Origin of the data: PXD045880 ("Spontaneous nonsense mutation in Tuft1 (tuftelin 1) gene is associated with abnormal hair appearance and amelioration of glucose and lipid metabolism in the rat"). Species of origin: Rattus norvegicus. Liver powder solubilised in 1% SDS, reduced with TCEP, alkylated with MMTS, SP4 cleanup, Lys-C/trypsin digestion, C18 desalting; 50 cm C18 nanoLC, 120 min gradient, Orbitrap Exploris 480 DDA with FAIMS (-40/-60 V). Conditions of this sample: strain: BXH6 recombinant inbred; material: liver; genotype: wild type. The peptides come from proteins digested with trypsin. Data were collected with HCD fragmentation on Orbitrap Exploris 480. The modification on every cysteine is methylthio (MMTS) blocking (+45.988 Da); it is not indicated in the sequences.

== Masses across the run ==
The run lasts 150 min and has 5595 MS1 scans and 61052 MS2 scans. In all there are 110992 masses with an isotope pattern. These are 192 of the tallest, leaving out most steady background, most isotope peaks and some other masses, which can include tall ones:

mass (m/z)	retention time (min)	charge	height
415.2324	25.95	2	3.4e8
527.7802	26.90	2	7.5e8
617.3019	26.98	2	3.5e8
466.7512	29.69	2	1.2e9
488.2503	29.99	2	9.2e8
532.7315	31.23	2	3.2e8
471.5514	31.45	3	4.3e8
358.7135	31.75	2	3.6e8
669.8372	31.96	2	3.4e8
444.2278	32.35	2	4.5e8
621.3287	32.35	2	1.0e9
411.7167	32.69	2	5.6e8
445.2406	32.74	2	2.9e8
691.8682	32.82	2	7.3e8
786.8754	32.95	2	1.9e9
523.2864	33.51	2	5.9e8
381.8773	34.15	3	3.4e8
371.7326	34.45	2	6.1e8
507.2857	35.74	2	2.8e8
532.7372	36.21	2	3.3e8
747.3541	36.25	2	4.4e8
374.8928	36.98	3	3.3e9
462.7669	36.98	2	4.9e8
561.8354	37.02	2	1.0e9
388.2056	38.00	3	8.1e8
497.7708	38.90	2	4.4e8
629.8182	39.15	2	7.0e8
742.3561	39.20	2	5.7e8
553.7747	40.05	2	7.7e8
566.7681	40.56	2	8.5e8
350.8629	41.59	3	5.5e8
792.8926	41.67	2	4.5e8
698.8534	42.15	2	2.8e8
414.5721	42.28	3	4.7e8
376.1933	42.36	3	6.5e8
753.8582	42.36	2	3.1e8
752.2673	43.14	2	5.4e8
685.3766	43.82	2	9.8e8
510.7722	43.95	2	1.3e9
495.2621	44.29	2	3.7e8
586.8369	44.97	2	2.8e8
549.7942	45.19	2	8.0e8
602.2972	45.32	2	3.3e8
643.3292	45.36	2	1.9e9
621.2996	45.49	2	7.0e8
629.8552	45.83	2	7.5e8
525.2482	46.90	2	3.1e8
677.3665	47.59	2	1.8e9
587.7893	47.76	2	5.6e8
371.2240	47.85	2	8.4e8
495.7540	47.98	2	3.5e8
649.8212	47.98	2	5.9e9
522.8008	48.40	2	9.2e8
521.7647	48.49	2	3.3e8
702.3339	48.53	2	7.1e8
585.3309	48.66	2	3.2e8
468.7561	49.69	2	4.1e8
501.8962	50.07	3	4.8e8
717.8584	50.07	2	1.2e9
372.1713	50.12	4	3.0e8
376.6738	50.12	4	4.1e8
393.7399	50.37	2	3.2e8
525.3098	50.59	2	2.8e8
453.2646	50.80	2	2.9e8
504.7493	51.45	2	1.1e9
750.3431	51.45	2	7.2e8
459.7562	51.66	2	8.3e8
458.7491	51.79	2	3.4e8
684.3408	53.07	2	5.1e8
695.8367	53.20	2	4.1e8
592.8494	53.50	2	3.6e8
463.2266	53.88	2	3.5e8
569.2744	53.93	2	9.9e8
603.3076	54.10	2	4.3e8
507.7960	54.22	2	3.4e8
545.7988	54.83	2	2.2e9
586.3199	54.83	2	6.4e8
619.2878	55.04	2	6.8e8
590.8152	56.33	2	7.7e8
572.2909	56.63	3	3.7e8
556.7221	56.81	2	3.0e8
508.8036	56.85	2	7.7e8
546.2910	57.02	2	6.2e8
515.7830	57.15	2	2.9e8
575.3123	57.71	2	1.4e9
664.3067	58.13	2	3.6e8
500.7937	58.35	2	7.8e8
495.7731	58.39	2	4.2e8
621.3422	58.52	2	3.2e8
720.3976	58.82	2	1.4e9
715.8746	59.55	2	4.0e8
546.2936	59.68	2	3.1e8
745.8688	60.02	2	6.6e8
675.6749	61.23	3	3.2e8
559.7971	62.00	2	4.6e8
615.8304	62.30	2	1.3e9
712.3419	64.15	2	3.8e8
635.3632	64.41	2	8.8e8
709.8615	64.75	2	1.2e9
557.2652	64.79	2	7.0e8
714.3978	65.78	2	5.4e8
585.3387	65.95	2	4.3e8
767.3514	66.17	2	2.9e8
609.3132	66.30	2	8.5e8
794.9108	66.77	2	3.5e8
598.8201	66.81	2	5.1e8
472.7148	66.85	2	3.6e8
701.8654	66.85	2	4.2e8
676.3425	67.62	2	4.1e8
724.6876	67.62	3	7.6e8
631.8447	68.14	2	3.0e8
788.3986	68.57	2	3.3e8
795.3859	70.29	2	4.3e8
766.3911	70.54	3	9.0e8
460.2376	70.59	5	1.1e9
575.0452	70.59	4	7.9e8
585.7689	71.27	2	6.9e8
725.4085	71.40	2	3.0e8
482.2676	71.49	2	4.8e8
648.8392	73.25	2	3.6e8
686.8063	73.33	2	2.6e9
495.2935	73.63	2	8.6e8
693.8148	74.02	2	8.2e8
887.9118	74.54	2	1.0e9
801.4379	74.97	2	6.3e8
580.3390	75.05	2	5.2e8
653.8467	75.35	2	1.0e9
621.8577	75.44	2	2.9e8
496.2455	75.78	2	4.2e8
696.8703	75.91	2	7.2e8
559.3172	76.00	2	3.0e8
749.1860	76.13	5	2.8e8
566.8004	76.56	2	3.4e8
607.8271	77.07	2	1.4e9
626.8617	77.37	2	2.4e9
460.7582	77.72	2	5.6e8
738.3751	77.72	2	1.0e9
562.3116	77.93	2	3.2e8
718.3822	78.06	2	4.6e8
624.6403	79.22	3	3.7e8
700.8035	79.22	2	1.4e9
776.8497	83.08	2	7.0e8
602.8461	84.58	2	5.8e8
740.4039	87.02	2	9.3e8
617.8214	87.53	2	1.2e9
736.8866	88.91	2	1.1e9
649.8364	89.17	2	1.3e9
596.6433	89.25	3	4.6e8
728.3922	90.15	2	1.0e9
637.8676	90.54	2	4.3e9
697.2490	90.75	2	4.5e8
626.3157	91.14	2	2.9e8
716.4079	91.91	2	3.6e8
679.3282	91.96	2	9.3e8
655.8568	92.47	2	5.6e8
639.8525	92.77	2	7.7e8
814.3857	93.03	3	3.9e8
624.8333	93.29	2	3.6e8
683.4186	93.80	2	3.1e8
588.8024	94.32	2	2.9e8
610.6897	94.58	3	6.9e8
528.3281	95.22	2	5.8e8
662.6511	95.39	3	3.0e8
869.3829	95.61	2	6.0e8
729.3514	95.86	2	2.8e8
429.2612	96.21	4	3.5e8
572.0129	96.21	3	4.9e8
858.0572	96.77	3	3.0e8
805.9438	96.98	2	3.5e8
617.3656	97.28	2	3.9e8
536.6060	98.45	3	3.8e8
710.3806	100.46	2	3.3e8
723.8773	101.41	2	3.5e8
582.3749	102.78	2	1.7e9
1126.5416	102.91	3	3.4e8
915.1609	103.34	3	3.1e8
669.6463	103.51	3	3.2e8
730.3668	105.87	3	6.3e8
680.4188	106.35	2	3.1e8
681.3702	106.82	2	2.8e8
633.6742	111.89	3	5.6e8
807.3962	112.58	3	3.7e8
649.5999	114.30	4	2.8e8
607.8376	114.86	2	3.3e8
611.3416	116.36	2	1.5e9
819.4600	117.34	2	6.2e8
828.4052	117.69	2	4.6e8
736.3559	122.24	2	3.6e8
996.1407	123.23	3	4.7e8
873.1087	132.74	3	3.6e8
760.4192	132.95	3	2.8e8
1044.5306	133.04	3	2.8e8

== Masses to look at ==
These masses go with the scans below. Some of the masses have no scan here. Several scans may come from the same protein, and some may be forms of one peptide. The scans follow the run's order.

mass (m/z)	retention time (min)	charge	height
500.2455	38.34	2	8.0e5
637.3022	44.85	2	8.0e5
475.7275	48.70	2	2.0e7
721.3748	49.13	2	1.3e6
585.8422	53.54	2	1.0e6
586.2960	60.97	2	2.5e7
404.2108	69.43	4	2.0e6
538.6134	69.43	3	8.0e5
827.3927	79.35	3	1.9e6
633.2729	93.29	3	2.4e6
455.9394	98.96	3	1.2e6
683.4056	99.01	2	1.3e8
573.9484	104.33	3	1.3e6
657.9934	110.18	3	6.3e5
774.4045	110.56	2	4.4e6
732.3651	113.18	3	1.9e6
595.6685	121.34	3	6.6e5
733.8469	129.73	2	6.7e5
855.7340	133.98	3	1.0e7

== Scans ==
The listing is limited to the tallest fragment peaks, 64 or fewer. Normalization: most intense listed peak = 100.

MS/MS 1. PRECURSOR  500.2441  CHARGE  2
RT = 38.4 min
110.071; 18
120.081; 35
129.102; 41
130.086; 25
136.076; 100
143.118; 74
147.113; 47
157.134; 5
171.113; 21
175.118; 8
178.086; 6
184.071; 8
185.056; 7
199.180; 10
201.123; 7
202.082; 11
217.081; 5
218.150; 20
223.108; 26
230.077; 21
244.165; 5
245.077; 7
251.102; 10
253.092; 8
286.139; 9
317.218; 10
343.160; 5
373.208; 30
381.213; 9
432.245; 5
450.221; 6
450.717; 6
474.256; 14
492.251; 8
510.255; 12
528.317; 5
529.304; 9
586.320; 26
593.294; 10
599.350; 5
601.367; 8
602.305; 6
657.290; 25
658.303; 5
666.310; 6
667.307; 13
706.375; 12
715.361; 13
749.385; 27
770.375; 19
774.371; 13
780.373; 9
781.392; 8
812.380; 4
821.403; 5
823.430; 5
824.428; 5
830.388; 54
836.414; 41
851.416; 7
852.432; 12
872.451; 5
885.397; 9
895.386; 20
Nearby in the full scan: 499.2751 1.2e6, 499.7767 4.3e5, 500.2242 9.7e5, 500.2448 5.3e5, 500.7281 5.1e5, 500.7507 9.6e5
Assignments: 147.11 [y1] | 373.21 [y3] | 474.26 [y4] | 749.39 [y6] | 836.41 [y7] | 251.10 [b2] | 129.10 [y1-H2O] | 130.09 [y1-NH3] | 223.11 [a2] | 120.08 [imm(F)] | 136.08 [imm(Y)]
Proposed sequence: YSFQTPEK
Estimated probability: 99%

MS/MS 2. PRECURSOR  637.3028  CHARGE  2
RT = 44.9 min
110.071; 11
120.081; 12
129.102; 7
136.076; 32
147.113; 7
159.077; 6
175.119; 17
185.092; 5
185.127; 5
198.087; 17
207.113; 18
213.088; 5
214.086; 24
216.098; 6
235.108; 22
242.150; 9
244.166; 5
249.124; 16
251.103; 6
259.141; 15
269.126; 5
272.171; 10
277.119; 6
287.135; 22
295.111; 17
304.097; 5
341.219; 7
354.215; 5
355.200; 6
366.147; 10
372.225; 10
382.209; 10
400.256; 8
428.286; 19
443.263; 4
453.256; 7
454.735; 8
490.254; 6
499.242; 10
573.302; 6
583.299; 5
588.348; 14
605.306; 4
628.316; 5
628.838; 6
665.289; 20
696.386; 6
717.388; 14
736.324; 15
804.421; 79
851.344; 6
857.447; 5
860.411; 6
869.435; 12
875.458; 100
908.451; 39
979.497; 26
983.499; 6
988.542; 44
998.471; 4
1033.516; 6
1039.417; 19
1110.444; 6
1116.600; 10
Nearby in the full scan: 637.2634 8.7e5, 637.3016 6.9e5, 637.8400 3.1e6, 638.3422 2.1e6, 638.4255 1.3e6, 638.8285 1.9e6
Assignments: 175.12 [y1] | 583.30 [y5] | 696.39 [y6] | 908.45 [y8] | 454.74 [y8 2+] | 979.50 [y9] | 490.25 [y9 2+] | 295.11 [b2] | 366.15 [b3] | 605.31 [prec-CH4SO 2+] | 110.07 [imm(H)] | 120.08 [imm(F)]
Proposed sequence: FM[+15.9949]APDIEAAHR
Estimated probability: 99%
Likely co-fragmented peptide: GTGALASETQALR [z=2] - 159.08 [b2] | 216.10 [b3] | 287.14 [b4] | 588.35 [y5] | 717.39 [y6] | 804.42 [y7] | 875.46 [y8] | 988.54 [y9] | 1116.60 [y11]

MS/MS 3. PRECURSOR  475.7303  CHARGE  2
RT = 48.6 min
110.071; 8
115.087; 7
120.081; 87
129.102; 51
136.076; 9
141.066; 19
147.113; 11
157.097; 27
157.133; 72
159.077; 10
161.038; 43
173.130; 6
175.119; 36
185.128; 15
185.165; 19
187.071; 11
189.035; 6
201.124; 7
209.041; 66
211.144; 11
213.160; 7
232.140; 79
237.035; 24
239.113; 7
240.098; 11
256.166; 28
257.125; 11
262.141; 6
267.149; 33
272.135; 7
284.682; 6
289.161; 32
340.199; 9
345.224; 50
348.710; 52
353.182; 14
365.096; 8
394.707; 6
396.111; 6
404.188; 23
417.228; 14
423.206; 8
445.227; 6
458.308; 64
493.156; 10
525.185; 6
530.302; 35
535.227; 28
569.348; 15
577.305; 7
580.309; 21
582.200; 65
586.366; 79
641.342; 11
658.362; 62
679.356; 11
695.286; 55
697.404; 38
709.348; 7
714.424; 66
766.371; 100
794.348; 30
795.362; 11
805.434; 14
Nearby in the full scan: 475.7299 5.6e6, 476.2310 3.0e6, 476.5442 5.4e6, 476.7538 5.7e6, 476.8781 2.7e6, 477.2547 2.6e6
Assignments: 175.12 [y1] | 232.14 [y2] | 345.22 [y3] | 458.31 [y4] | 586.37 [y5] | 714.42 [y6] | 237.04 [b2] | 365.10 [b3] | 493.16 [b4] | 697.40 [y6-NH3] | 209.04 [a2]
Proposed sequence: SCQQLIGR
Estimated probability: 98%

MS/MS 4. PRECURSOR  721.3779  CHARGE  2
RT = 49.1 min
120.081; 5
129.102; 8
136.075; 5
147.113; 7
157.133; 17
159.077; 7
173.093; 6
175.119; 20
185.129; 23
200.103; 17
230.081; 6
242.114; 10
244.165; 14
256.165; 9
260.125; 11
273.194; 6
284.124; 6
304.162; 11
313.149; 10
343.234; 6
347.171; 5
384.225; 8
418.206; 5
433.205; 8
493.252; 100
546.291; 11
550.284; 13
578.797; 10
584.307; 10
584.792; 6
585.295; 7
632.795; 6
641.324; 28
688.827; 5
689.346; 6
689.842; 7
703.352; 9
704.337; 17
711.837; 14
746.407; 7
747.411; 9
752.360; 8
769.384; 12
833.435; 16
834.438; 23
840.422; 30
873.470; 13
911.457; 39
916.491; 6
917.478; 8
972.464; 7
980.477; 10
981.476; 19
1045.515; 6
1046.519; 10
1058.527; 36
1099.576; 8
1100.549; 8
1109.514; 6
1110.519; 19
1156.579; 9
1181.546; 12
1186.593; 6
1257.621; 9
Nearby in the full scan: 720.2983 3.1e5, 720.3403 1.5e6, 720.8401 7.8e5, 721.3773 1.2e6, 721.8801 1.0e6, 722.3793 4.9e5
Assignments: 147.11 [y1] | 244.17 [y2] | 584.31 [y5] | 641.32 [y6] | 769.38 [y7] | 840.42 [y8] | 911.46 [y9] | 1058.53 [y10] | 1186.59 [y11] | 1257.62 [y12] | 185.13 [b2] | 256.17 [b3] | 384.23 [b4] | 129.10 [y1-H2O] | 752.36 [y7-NH3] | 584.79 [y11-H2O 2+] | 1181.55 [b12-NH3] | 157.13 [a2] | 284.12 [internal GPE] | 347.17 [internal AQF] | 418.21 [internal AQFA] | 120.08 [imm(F)] | 585.30 [y11-H2O 2+ isotope]
Proposed sequence: ALAQFAAQGPENPK
Estimated probability: 99%
Likely co-fragmented peptide: TGTAEM[+15.9949]SSILEER [z=2] - 159.08 [b2] | 175.12 [y1] | 260.13 [b3] | 304.16 [y2] | 433.21 [y3] | 546.29 [y4] | 746.41 [y6] | 833.44 [y7] | 980.48 [y8] | 1109.51 [y9]

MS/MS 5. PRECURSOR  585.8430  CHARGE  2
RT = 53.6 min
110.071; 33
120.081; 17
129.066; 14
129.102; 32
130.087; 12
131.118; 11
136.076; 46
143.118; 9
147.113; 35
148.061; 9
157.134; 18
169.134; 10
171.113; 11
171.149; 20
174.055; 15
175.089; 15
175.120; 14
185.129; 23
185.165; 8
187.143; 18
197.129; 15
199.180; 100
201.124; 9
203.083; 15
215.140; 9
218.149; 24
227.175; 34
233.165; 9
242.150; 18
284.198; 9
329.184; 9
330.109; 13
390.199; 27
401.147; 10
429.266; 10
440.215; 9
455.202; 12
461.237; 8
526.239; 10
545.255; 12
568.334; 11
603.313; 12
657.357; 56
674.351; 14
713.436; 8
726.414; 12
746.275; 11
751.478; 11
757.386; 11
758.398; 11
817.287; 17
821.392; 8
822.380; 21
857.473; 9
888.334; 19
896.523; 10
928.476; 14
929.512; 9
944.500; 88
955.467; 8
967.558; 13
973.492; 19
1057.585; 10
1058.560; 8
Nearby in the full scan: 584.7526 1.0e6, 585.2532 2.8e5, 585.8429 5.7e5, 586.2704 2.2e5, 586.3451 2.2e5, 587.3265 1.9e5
Assignments: 147.11 [y1] | 461.24 [y4] | 657.36 [y6] | 329.18 [y6 2+] | 857.47 [y8] | 944.50 [y9] | 1057.59 [y10] | 227.18 [b2] | 129.10 [y1-H2O] | 130.09 [y1-NH3] | 199.18 [a2]
Proposed sequence: IISSLPVEANK
Estimated probability: 98%

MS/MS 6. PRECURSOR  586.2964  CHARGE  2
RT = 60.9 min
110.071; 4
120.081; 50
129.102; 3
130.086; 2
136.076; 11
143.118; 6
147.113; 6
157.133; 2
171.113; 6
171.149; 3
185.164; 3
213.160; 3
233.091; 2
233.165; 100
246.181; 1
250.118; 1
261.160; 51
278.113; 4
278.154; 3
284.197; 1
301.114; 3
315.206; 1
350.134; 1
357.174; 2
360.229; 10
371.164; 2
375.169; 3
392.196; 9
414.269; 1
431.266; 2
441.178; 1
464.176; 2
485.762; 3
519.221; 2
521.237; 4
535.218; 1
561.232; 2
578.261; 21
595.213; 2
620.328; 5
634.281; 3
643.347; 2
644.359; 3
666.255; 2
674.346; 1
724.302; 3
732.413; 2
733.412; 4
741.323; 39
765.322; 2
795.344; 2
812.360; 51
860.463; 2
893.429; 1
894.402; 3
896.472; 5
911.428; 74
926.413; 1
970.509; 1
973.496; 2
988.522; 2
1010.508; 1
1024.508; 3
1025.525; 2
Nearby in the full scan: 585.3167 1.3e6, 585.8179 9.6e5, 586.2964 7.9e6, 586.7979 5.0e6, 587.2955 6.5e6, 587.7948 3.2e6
Assignments: 147.11 [y1] | 278.15 [y2] | 392.20 [y3] | 521.24 [y4] | 578.26 [y5] | 741.32 [y6] | 371.16 [y6 2+] | 812.36 [y7] | 911.43 [y8] | 1024.51 [y9] | 261.16 [b2] | 360.23 [b3] | 431.27 [b4] | 129.10 [y1-H2O] | 130.09 [y1-NH3] | 375.17 [y3-NH3] | 561.23 [y5-NH3] | 724.30 [y6-NH3] | 894.40 [y8-NH3] | 233.17 [a2] | 143.12 [internal VA-CO] | 171.11 [internal VA] | 185.16 [internal IV-CO] | 213.16 [internal IV] | 284.20 [internal IVA] | 301.11 [internal GEN] | 350.13 [internal YGE] | 464.18 [internal YGEN] | 120.08 [imm(F)] | 136.08 [imm(Y)]
Proposed sequence: FIVAYGENMK
Estimated probability: 99%
Likely co-fragmented peptide: YNYLSLDSAK [z=2] - 278.11 [b2] | 441.18 [b3] | 620.33 [y6] | 733.41 [y7] | 896.47 [y8] | 1010.51 [y9]

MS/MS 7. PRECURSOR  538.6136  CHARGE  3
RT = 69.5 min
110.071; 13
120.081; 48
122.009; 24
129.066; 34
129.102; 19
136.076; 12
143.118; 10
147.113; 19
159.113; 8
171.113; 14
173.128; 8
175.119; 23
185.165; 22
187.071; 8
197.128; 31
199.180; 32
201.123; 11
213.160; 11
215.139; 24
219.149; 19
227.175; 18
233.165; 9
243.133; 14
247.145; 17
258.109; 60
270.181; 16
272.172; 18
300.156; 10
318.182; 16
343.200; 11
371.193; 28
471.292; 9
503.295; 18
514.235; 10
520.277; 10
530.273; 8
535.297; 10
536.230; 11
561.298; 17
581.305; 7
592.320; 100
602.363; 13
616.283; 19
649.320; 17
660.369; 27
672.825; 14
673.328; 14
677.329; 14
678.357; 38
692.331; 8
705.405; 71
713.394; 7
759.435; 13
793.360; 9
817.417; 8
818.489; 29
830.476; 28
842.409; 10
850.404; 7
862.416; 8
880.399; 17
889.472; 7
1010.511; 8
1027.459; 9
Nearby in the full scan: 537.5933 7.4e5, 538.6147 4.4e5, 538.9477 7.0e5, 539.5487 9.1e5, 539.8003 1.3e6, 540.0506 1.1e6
Assignments: 175.12 [y1] | 520.28 [y4] | 692.33 [y6] | 793.36 [y7] | 880.40 [y8] | 1027.46 [y9] | 514.24 [y9 2+] | 616.28 [y11 2+] | 672.83 [y12 2+] | 171.11 [b2] | 270.18 [b3] | 143.12 [a2] | 110.07 [imm(H)] | 120.08 [imm(F)] | 673.33 [y12 2+ isotope]
Proposed sequence: LGVLGFFSTGDHHAR
Estimated probability: 99%
Likely co-fragmented peptide: AGELIGNFVR [z=2] - 129.07 [b2] | 258.11 [b3] | 371.19 [b4] | 535.30 [y4] | 592.32 [y5] | 705.41 [y6] | 818.49 [y7]

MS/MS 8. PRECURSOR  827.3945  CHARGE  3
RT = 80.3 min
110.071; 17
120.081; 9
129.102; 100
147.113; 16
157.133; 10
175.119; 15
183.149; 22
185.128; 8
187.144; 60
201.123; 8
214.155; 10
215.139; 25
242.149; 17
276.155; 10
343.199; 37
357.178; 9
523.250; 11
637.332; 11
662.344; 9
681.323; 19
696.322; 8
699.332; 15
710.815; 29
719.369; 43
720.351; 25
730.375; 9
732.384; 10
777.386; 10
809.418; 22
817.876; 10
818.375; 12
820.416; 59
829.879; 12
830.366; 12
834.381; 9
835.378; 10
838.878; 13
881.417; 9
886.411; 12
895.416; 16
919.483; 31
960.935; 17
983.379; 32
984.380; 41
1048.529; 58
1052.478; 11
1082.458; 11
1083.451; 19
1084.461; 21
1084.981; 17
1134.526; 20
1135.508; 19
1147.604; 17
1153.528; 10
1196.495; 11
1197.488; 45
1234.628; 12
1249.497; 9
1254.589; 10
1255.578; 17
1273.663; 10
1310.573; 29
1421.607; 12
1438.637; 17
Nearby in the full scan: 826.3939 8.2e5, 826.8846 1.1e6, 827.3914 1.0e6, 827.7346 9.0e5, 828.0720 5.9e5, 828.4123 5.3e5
Assignments: 175.12 [y1] | 662.34 [y6] | 719.37 [y7] | 820.42 [y8] | 919.48 [y9] | 1048.53 [y10] | 1147.60 [y11] | 1234.63 [y12] | 185.13 [b2] | 881.42 [b16 2+] | 1153.53 [b22 2+] | 157.13 [a2]
Proposed sequence: ALKPPCDLSM[+15.9949]QSVEVTGTTEGVR
Estimated probability: 90%

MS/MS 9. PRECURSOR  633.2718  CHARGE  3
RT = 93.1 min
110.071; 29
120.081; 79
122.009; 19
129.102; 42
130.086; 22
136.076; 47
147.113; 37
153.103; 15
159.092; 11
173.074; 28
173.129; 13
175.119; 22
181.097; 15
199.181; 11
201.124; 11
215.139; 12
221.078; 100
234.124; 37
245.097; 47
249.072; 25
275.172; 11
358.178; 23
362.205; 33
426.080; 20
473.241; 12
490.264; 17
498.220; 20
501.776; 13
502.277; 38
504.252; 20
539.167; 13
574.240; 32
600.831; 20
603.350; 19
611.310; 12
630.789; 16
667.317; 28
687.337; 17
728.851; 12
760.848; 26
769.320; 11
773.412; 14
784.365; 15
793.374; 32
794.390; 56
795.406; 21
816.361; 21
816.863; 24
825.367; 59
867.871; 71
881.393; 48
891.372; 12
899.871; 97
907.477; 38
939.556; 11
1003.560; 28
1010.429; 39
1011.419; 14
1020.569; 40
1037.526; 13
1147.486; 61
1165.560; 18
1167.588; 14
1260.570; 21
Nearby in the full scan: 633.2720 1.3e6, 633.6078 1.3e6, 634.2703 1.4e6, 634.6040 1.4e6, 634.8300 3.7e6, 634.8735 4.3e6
Assignments: 147.11 [y1] | 275.17 [y2] | 362.21 [y3] | 490.26 [y4] | 603.35 [y5] | 881.39 [y7] | 1010.43 [y8] | 1147.49 [y9] | 574.24 [y9 2+] | 1260.57 [y10] | 630.79 [y10 2+] | 687.34 [y11 2+] | 760.85 [y12 2+] | 825.37 [y13 2+] | 899.87 [y14 2+] | 249.07 [b2] | 129.10 [y1-H2O] | 130.09 [y1-NH3] | 473.24 [y4-NH3] | 728.85 [y12-CH4SO 2+] | 793.37 [y13-CH4SO 2+] | 816.36 [y13-H2O 2+] | 816.86 [y13-NH3 2+] | 867.87 [y14-CH4SO 2+] | 221.08 [a2] | 426.08 [internal CEM[+15.9949]] | 539.17 [internal CEM[+15.9949]L] | 110.07 [imm(H)]
Proposed sequence: VCEM[+15.9949]LLHECELQSQK
Estimated probability: 99%

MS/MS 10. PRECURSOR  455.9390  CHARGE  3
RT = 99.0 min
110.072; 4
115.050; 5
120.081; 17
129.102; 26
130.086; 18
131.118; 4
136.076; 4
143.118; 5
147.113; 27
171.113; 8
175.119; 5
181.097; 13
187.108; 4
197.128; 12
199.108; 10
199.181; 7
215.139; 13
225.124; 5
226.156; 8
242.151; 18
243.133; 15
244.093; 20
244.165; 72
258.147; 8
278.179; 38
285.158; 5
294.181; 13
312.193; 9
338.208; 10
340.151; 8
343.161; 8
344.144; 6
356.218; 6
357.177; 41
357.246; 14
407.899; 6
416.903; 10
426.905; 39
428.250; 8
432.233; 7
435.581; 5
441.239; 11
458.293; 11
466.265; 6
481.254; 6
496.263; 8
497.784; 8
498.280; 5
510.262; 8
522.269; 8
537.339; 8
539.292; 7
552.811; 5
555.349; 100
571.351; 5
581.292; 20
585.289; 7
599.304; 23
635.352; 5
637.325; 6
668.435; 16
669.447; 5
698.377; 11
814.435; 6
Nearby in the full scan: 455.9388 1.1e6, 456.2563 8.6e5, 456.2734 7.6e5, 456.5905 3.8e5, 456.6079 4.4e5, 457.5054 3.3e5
Assignments: 147.11 [y1] | 244.17 [y2] | 357.25 [y3] | 458.29 [y4] | 555.35 [y5] | 278.18 [y5 2+] | 668.44 [y6] | 243.13 [b2] | 356.22 [b3] | 599.30 [b5] | 698.38 [b6] | 129.10 [y1-H2O] | 130.09 [y1-NH3] | 226.16 [y2-H2O] | 537.34 [y5-H2O] | 225.12 [b2-H2O] | 338.21 [b3-H2O] | 466.27 [b4-H2O] | 581.29 [b5-H2O] | 215.14 [a2] | 171.11 [internal PT-CO] | 181.10 [internal PT-H2O] | 199.11 [internal PT] | 242.15 [internal LQ] | 244.09 [internal QD] | 294.18 [internal LPT-H2O] | 312.19 [internal LPT] | 343.16 [internal QDV] | 357.18 [internal LQD]
Proposed sequence: EILQDVLPTLPK
Estimated probability: 99%

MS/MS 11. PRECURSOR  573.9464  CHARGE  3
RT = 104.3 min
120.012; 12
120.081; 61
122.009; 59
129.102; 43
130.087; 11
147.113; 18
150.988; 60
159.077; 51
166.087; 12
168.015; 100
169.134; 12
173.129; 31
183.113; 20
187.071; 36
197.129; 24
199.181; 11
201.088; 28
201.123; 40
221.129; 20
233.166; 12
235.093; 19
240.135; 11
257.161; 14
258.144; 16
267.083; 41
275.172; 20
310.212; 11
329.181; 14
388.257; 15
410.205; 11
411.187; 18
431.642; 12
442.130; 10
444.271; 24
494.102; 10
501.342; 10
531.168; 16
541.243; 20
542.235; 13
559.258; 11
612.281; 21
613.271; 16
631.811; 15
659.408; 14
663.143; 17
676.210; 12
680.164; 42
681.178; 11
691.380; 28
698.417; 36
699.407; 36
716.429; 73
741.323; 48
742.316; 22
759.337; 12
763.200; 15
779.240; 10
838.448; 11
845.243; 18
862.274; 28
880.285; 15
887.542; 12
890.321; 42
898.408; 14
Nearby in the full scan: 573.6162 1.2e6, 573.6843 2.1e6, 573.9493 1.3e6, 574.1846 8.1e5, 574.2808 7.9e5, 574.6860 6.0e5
Assignments: 147.11 [y1] | 275.17 [y2] | 388.26 [y3] | 501.34 [y4] | 659.41 [y6] | 716.43 [y7] | 411.19 [b4] | 542.24 [b5] | 613.27 [b6] | 742.32 [b7] | 129.10 [y1-H2O] | 130.09 [y1-NH3] | 257.16 [y2-H2O] | 258.14 [y2-NH3] | 698.42 [y7-H2O] | 699.41 [y7-NH3] | 183.11 [a2] | 329.18 [internal IGSA]
Proposed sequence: [-17.0265]-QVAEMAECIGSALIQK
Estimated probability: 99%

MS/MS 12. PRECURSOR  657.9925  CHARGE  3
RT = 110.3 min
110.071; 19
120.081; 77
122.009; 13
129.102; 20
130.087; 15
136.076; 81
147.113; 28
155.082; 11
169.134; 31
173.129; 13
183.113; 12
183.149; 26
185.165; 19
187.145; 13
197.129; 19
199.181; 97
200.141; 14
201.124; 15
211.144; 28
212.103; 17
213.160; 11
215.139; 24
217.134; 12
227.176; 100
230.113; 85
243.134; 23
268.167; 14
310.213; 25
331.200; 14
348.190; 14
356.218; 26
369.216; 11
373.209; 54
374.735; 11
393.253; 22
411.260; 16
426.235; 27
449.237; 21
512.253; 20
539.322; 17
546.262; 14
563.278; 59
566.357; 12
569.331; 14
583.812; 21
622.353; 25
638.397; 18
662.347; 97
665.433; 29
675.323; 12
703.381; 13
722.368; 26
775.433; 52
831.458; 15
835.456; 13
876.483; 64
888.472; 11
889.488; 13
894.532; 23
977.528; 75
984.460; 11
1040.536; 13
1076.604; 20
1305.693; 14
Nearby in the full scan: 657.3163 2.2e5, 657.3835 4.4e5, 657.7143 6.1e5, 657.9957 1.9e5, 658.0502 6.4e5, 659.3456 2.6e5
Assignments: 147.11 [y1] | 373.21 [y3] | 722.37 [y6] | 835.46 [y7] | 984.46 [y8] | 569.33 [b5] | 129.10 [y1-H2O] | 130.09 [y1-NH3] | 200.14 [a2] | 120.08 [imm(F)] | 136.08 [imm(Y)]
Proposed sequence: QVIEVFNASCLSYVPEK
Estimated probability: 90%

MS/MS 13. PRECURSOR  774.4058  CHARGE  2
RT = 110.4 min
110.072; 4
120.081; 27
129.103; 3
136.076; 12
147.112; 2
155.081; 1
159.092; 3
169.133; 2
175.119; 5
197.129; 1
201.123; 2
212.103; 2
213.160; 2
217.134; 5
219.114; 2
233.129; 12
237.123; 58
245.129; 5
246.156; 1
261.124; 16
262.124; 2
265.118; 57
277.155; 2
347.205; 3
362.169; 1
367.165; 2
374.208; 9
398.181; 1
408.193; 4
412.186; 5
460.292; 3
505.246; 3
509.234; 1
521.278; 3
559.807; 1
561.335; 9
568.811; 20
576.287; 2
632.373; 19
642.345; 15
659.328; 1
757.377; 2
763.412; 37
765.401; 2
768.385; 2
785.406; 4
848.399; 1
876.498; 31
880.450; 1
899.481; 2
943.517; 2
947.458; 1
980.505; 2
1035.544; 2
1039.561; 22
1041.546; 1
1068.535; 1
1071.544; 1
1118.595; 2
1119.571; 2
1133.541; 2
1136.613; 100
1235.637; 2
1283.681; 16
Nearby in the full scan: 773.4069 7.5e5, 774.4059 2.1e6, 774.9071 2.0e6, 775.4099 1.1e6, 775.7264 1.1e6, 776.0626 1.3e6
Assignments: 175.12 [y1] | 246.16 [y2] | 347.21 [y3] | 460.29 [y4] | 561.34 [y5] | 632.37 [y6] | 763.41 [y7] | 876.50 [y8] | 1039.56 [y9] | 1136.61 [y10] | 568.81 [y10 2+] | 1283.68 [y11] | 642.35 [y11 2+] | 265.12 [b2] | 412.19 [b3] | 509.23 [b4] | 1118.60 [y10-H2O] | 559.81 [y10-H2O 2+] | 237.12 [a2] | 765.40 [prec-H2O 2+] | 217.13 [internal FP-CO] | 233.13 [internal PY-CO] | 245.13 [internal FP] | 261.12 [internal PY] | 277.16 [internal YL] | 374.21 [internal PYL] | 408.19 [internal YFP] | 505.25 [internal PYLM] | 521.28 [internal FPYL] | 576.29 [internal PYLMA] | 120.08 [imm(F)] | 136.08 [imm(Y)]
Proposed sequence: TYFPYLMATLTAR
Estimated probability: 99%

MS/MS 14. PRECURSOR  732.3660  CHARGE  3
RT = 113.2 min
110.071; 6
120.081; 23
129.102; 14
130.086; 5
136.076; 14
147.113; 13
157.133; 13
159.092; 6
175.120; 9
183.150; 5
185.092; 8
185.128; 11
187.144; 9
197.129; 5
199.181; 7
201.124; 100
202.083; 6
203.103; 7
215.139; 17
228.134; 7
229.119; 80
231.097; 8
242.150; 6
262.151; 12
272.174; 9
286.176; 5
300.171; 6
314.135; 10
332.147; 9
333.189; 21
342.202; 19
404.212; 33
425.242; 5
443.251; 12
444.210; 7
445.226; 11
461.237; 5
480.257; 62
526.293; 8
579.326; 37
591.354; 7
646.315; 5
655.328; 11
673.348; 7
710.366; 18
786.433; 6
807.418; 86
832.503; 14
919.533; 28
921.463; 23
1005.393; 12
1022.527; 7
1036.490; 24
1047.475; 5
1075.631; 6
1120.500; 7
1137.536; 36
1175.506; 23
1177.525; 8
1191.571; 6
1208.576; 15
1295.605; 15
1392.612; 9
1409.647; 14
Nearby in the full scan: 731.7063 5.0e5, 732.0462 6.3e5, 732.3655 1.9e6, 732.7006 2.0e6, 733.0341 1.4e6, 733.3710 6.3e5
Assignments: 175.12 [y1] | 262.15 [y2] | 333.19 [y3] | 480.26 [y4] | 579.33 [y5] | 710.37 [y6] | 807.42 [y7] | 404.21 [y7 2+] | 921.46 [y8] | 461.24 [y8 2+] | 1036.49 [y9] | 1137.54 [y10] | 1208.58 [y11] | 1295.61 [y12] | 1409.65 [y13] | 229.12 [b2] | 342.20 [b3] | 443.25 [b4] | 786.43 [b7] | 1392.61 [y13-NH3] | 425.24 [b4-H2O] | 526.29 [b5-H2O] | 655.33 [b6-H2O] | 201.12 [a2] | 185.09 [internal TT-H2O] | 187.14 [internal IT-CO] | 197.13 [internal IT-H2O] | 202.08 [internal NS] | 203.10 [internal TT] | 215.14 [internal IT] | 228.13 [internal LN] | 231.10 [internal TE] | 314.14 [internal TTE-H2O] | 332.15 [internal TTE] | 444.21 [internal ELNS] | 120.08 [imm(F)]
Proposed sequence: DIITTELNSATDNPMVFASR
Estimated probability: 99%

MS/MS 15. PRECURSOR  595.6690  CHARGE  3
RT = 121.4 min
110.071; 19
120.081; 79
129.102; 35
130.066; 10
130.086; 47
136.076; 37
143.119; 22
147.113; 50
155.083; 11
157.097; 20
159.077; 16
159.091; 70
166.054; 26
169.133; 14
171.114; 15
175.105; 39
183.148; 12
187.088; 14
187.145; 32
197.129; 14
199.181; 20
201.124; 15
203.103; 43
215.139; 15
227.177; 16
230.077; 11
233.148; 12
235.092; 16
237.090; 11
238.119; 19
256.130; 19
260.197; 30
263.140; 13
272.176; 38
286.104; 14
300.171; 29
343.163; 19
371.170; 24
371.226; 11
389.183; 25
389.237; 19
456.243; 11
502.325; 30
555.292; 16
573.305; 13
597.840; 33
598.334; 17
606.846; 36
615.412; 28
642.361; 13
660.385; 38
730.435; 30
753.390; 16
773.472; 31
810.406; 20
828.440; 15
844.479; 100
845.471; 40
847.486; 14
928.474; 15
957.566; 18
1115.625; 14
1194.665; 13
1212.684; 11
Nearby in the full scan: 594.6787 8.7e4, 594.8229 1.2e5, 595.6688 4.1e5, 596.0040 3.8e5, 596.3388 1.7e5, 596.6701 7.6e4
Assignments: 147.11 [y1] | 260.20 [y2] | 389.24 [y3] | 502.33 [y4] | 615.41 [y5] | 730.44 [y6] | 844.48 [y7] | 957.57 [y8] | 1115.63 [y10] | 1212.68 [y11] | 606.85 [y11 2+] | 642.36 [y12 2+] | 203.10 [b2] | 389.18 [b3] | 573.31 [b5] | 129.10 [y1-H2O] | 130.09 [y1-NH3] | 371.23 [y3-H2O] | 1194.67 [y11-H2O] | 597.84 [y11-H2O 2+] | 598.33 [y11-NH3 2+] | 371.17 [b3-H2O] | 555.29 [b5-H2O] | 810.41 [b8-H2O] | 175.11 [a2] | 155.08 [internal PG] | 159.08 [internal GT] | 187.15 [internal TL-CO] | 197.13 [internal TL-H2O] | 199.18 [internal LL-CO] | 215.14 [internal TL] | 227.18 [internal LL] | 230.08 [internal ND] | 238.12 [internal PGT-H2O] | 256.13 [internal PGT] | 272.18 [internal WI-CO] | 300.17 [internal WI] | 343.16 [internal LND] | 456.24 [internal LNDL] | 159.09 [imm(W)]
Proposed sequence: TTWIAPGTLNDLLELK
Estimated probability: 99%

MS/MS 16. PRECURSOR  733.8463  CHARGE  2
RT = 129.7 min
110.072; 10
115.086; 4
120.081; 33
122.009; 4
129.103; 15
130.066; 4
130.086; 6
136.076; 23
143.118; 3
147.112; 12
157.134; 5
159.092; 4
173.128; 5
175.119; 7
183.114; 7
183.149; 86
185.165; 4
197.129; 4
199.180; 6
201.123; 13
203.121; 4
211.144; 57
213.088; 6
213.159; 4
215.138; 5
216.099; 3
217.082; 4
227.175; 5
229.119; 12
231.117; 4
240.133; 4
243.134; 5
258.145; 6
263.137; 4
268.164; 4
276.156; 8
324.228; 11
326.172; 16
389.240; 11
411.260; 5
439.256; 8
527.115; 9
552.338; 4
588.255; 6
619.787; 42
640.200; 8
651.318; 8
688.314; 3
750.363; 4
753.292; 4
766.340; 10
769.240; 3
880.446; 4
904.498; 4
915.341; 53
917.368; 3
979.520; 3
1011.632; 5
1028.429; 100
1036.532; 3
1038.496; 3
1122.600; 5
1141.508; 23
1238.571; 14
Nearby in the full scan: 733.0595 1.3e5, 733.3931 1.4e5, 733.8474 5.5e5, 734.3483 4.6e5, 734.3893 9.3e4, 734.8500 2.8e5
Assignments: 147.11 [y1] | 276.16 [y2] | 389.24 [y3] | 651.32 [y5] | 766.34 [y6] | 915.34 [y7] | 1028.43 [y8] | 1141.51 [y9] | 1238.57 [y10] | 619.79 [y10 2+] | 229.12 [b2] | 326.17 [b3] | 439.26 [b4] | 552.34 [b5] | 129.10 [y1-H2O] | 130.09 [y1-NH3] | 258.15 [y2-H2O] | 201.12 [a2] | 411.26 [a4] | 183.15 [internal PI-CO] | 199.18 [internal IL-CO] | 211.14 [internal PI] | 213.09 [internal DP] | 215.14 [internal LE-CO] | 227.18 [internal IL] | 243.13 [internal LE] | 324.23 [internal PIL] | 527.12 [internal LCDC] | 588.26 [internal PILCD]
Proposed sequence: LDPILCDCILEK
Estimated probability: 99%

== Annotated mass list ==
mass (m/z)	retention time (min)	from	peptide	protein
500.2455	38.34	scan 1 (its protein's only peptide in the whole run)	YSFQTPEK	Sgk2 (rests on one peptide)
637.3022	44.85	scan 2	FM[+15.9949]APDIEAAHR	Hal
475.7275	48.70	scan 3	SCQQLIGR	Aox3 (or a close relative)
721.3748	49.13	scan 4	ALAQFAAQGPENPK	Dhx58
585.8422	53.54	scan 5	IISSLPVEANK	Col6a5
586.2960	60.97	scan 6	FIVAYGENMK	Tmt1b
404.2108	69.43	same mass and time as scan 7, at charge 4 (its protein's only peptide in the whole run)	LGVLGFFSTGDHHAR	Ces2g (rests on one peptide)
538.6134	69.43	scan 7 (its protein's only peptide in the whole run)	LGVLGFFSTGDHHAR	Ces2g (rests on one peptide)
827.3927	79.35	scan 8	ALKPPCDLSM[+15.9949]QSVEVTGTTEGVR	Acsl1
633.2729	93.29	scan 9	VCEM[+15.9949]LLHECELQSQK	Sec14l4
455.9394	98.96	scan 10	EILQDVLPTLPK	Sec14l4
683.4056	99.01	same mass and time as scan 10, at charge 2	EILQDVLPTLPK	Sec14l4
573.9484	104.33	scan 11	[-17.0265]-QVAEMAECIGSALIQK	Acsl1
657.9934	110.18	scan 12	QVIEVFNASCLSYVPEK	Hal
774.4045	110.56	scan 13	TYFPYLMATLTAR	Tmt1b
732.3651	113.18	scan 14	DIITTELNSATDNPMVFASR	Hal
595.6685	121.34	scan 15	TTWIAPGTLNDLLELK	Aox3
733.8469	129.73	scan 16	LDPILCDCILEK	Eif2d
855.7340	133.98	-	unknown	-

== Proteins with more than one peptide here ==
- Scans 2, 12 and 14: 3 peptides of Histidine ammonia-lyase (Hal, P21213). These scans cover residues 232-248, 416-435 and 595-605 of its 657 residues.
- Scans 3 and 15: 2 peptides of Aldehyde oxidase 3 (Aox3, Q5QE80). These scans cover residues 241-256 and 475-482 of its 1334 residues. 1 of the peptides could also come from a close relative.
- Scans 6 and 13: 2 peptides of Thiol S-methyltransferase TMT1B (Tmt1b, Q562C4). These scans cover residues 34-46 and 122-131 of its 244 residues.
- Scans 8 and 11: 2 peptides of Long-chain-fatty-acid--CoA ligase 1 (Acsl1, P18163). These scans cover residues 50-72 and 126-141 of its 699 residues.
- Scans 9 and 10: 2 peptides of SEC14-like lipid binding 4 (Sec14l4, D3ZUU8). These scans cover residues 21-32 and 127-141 of its 412 residues.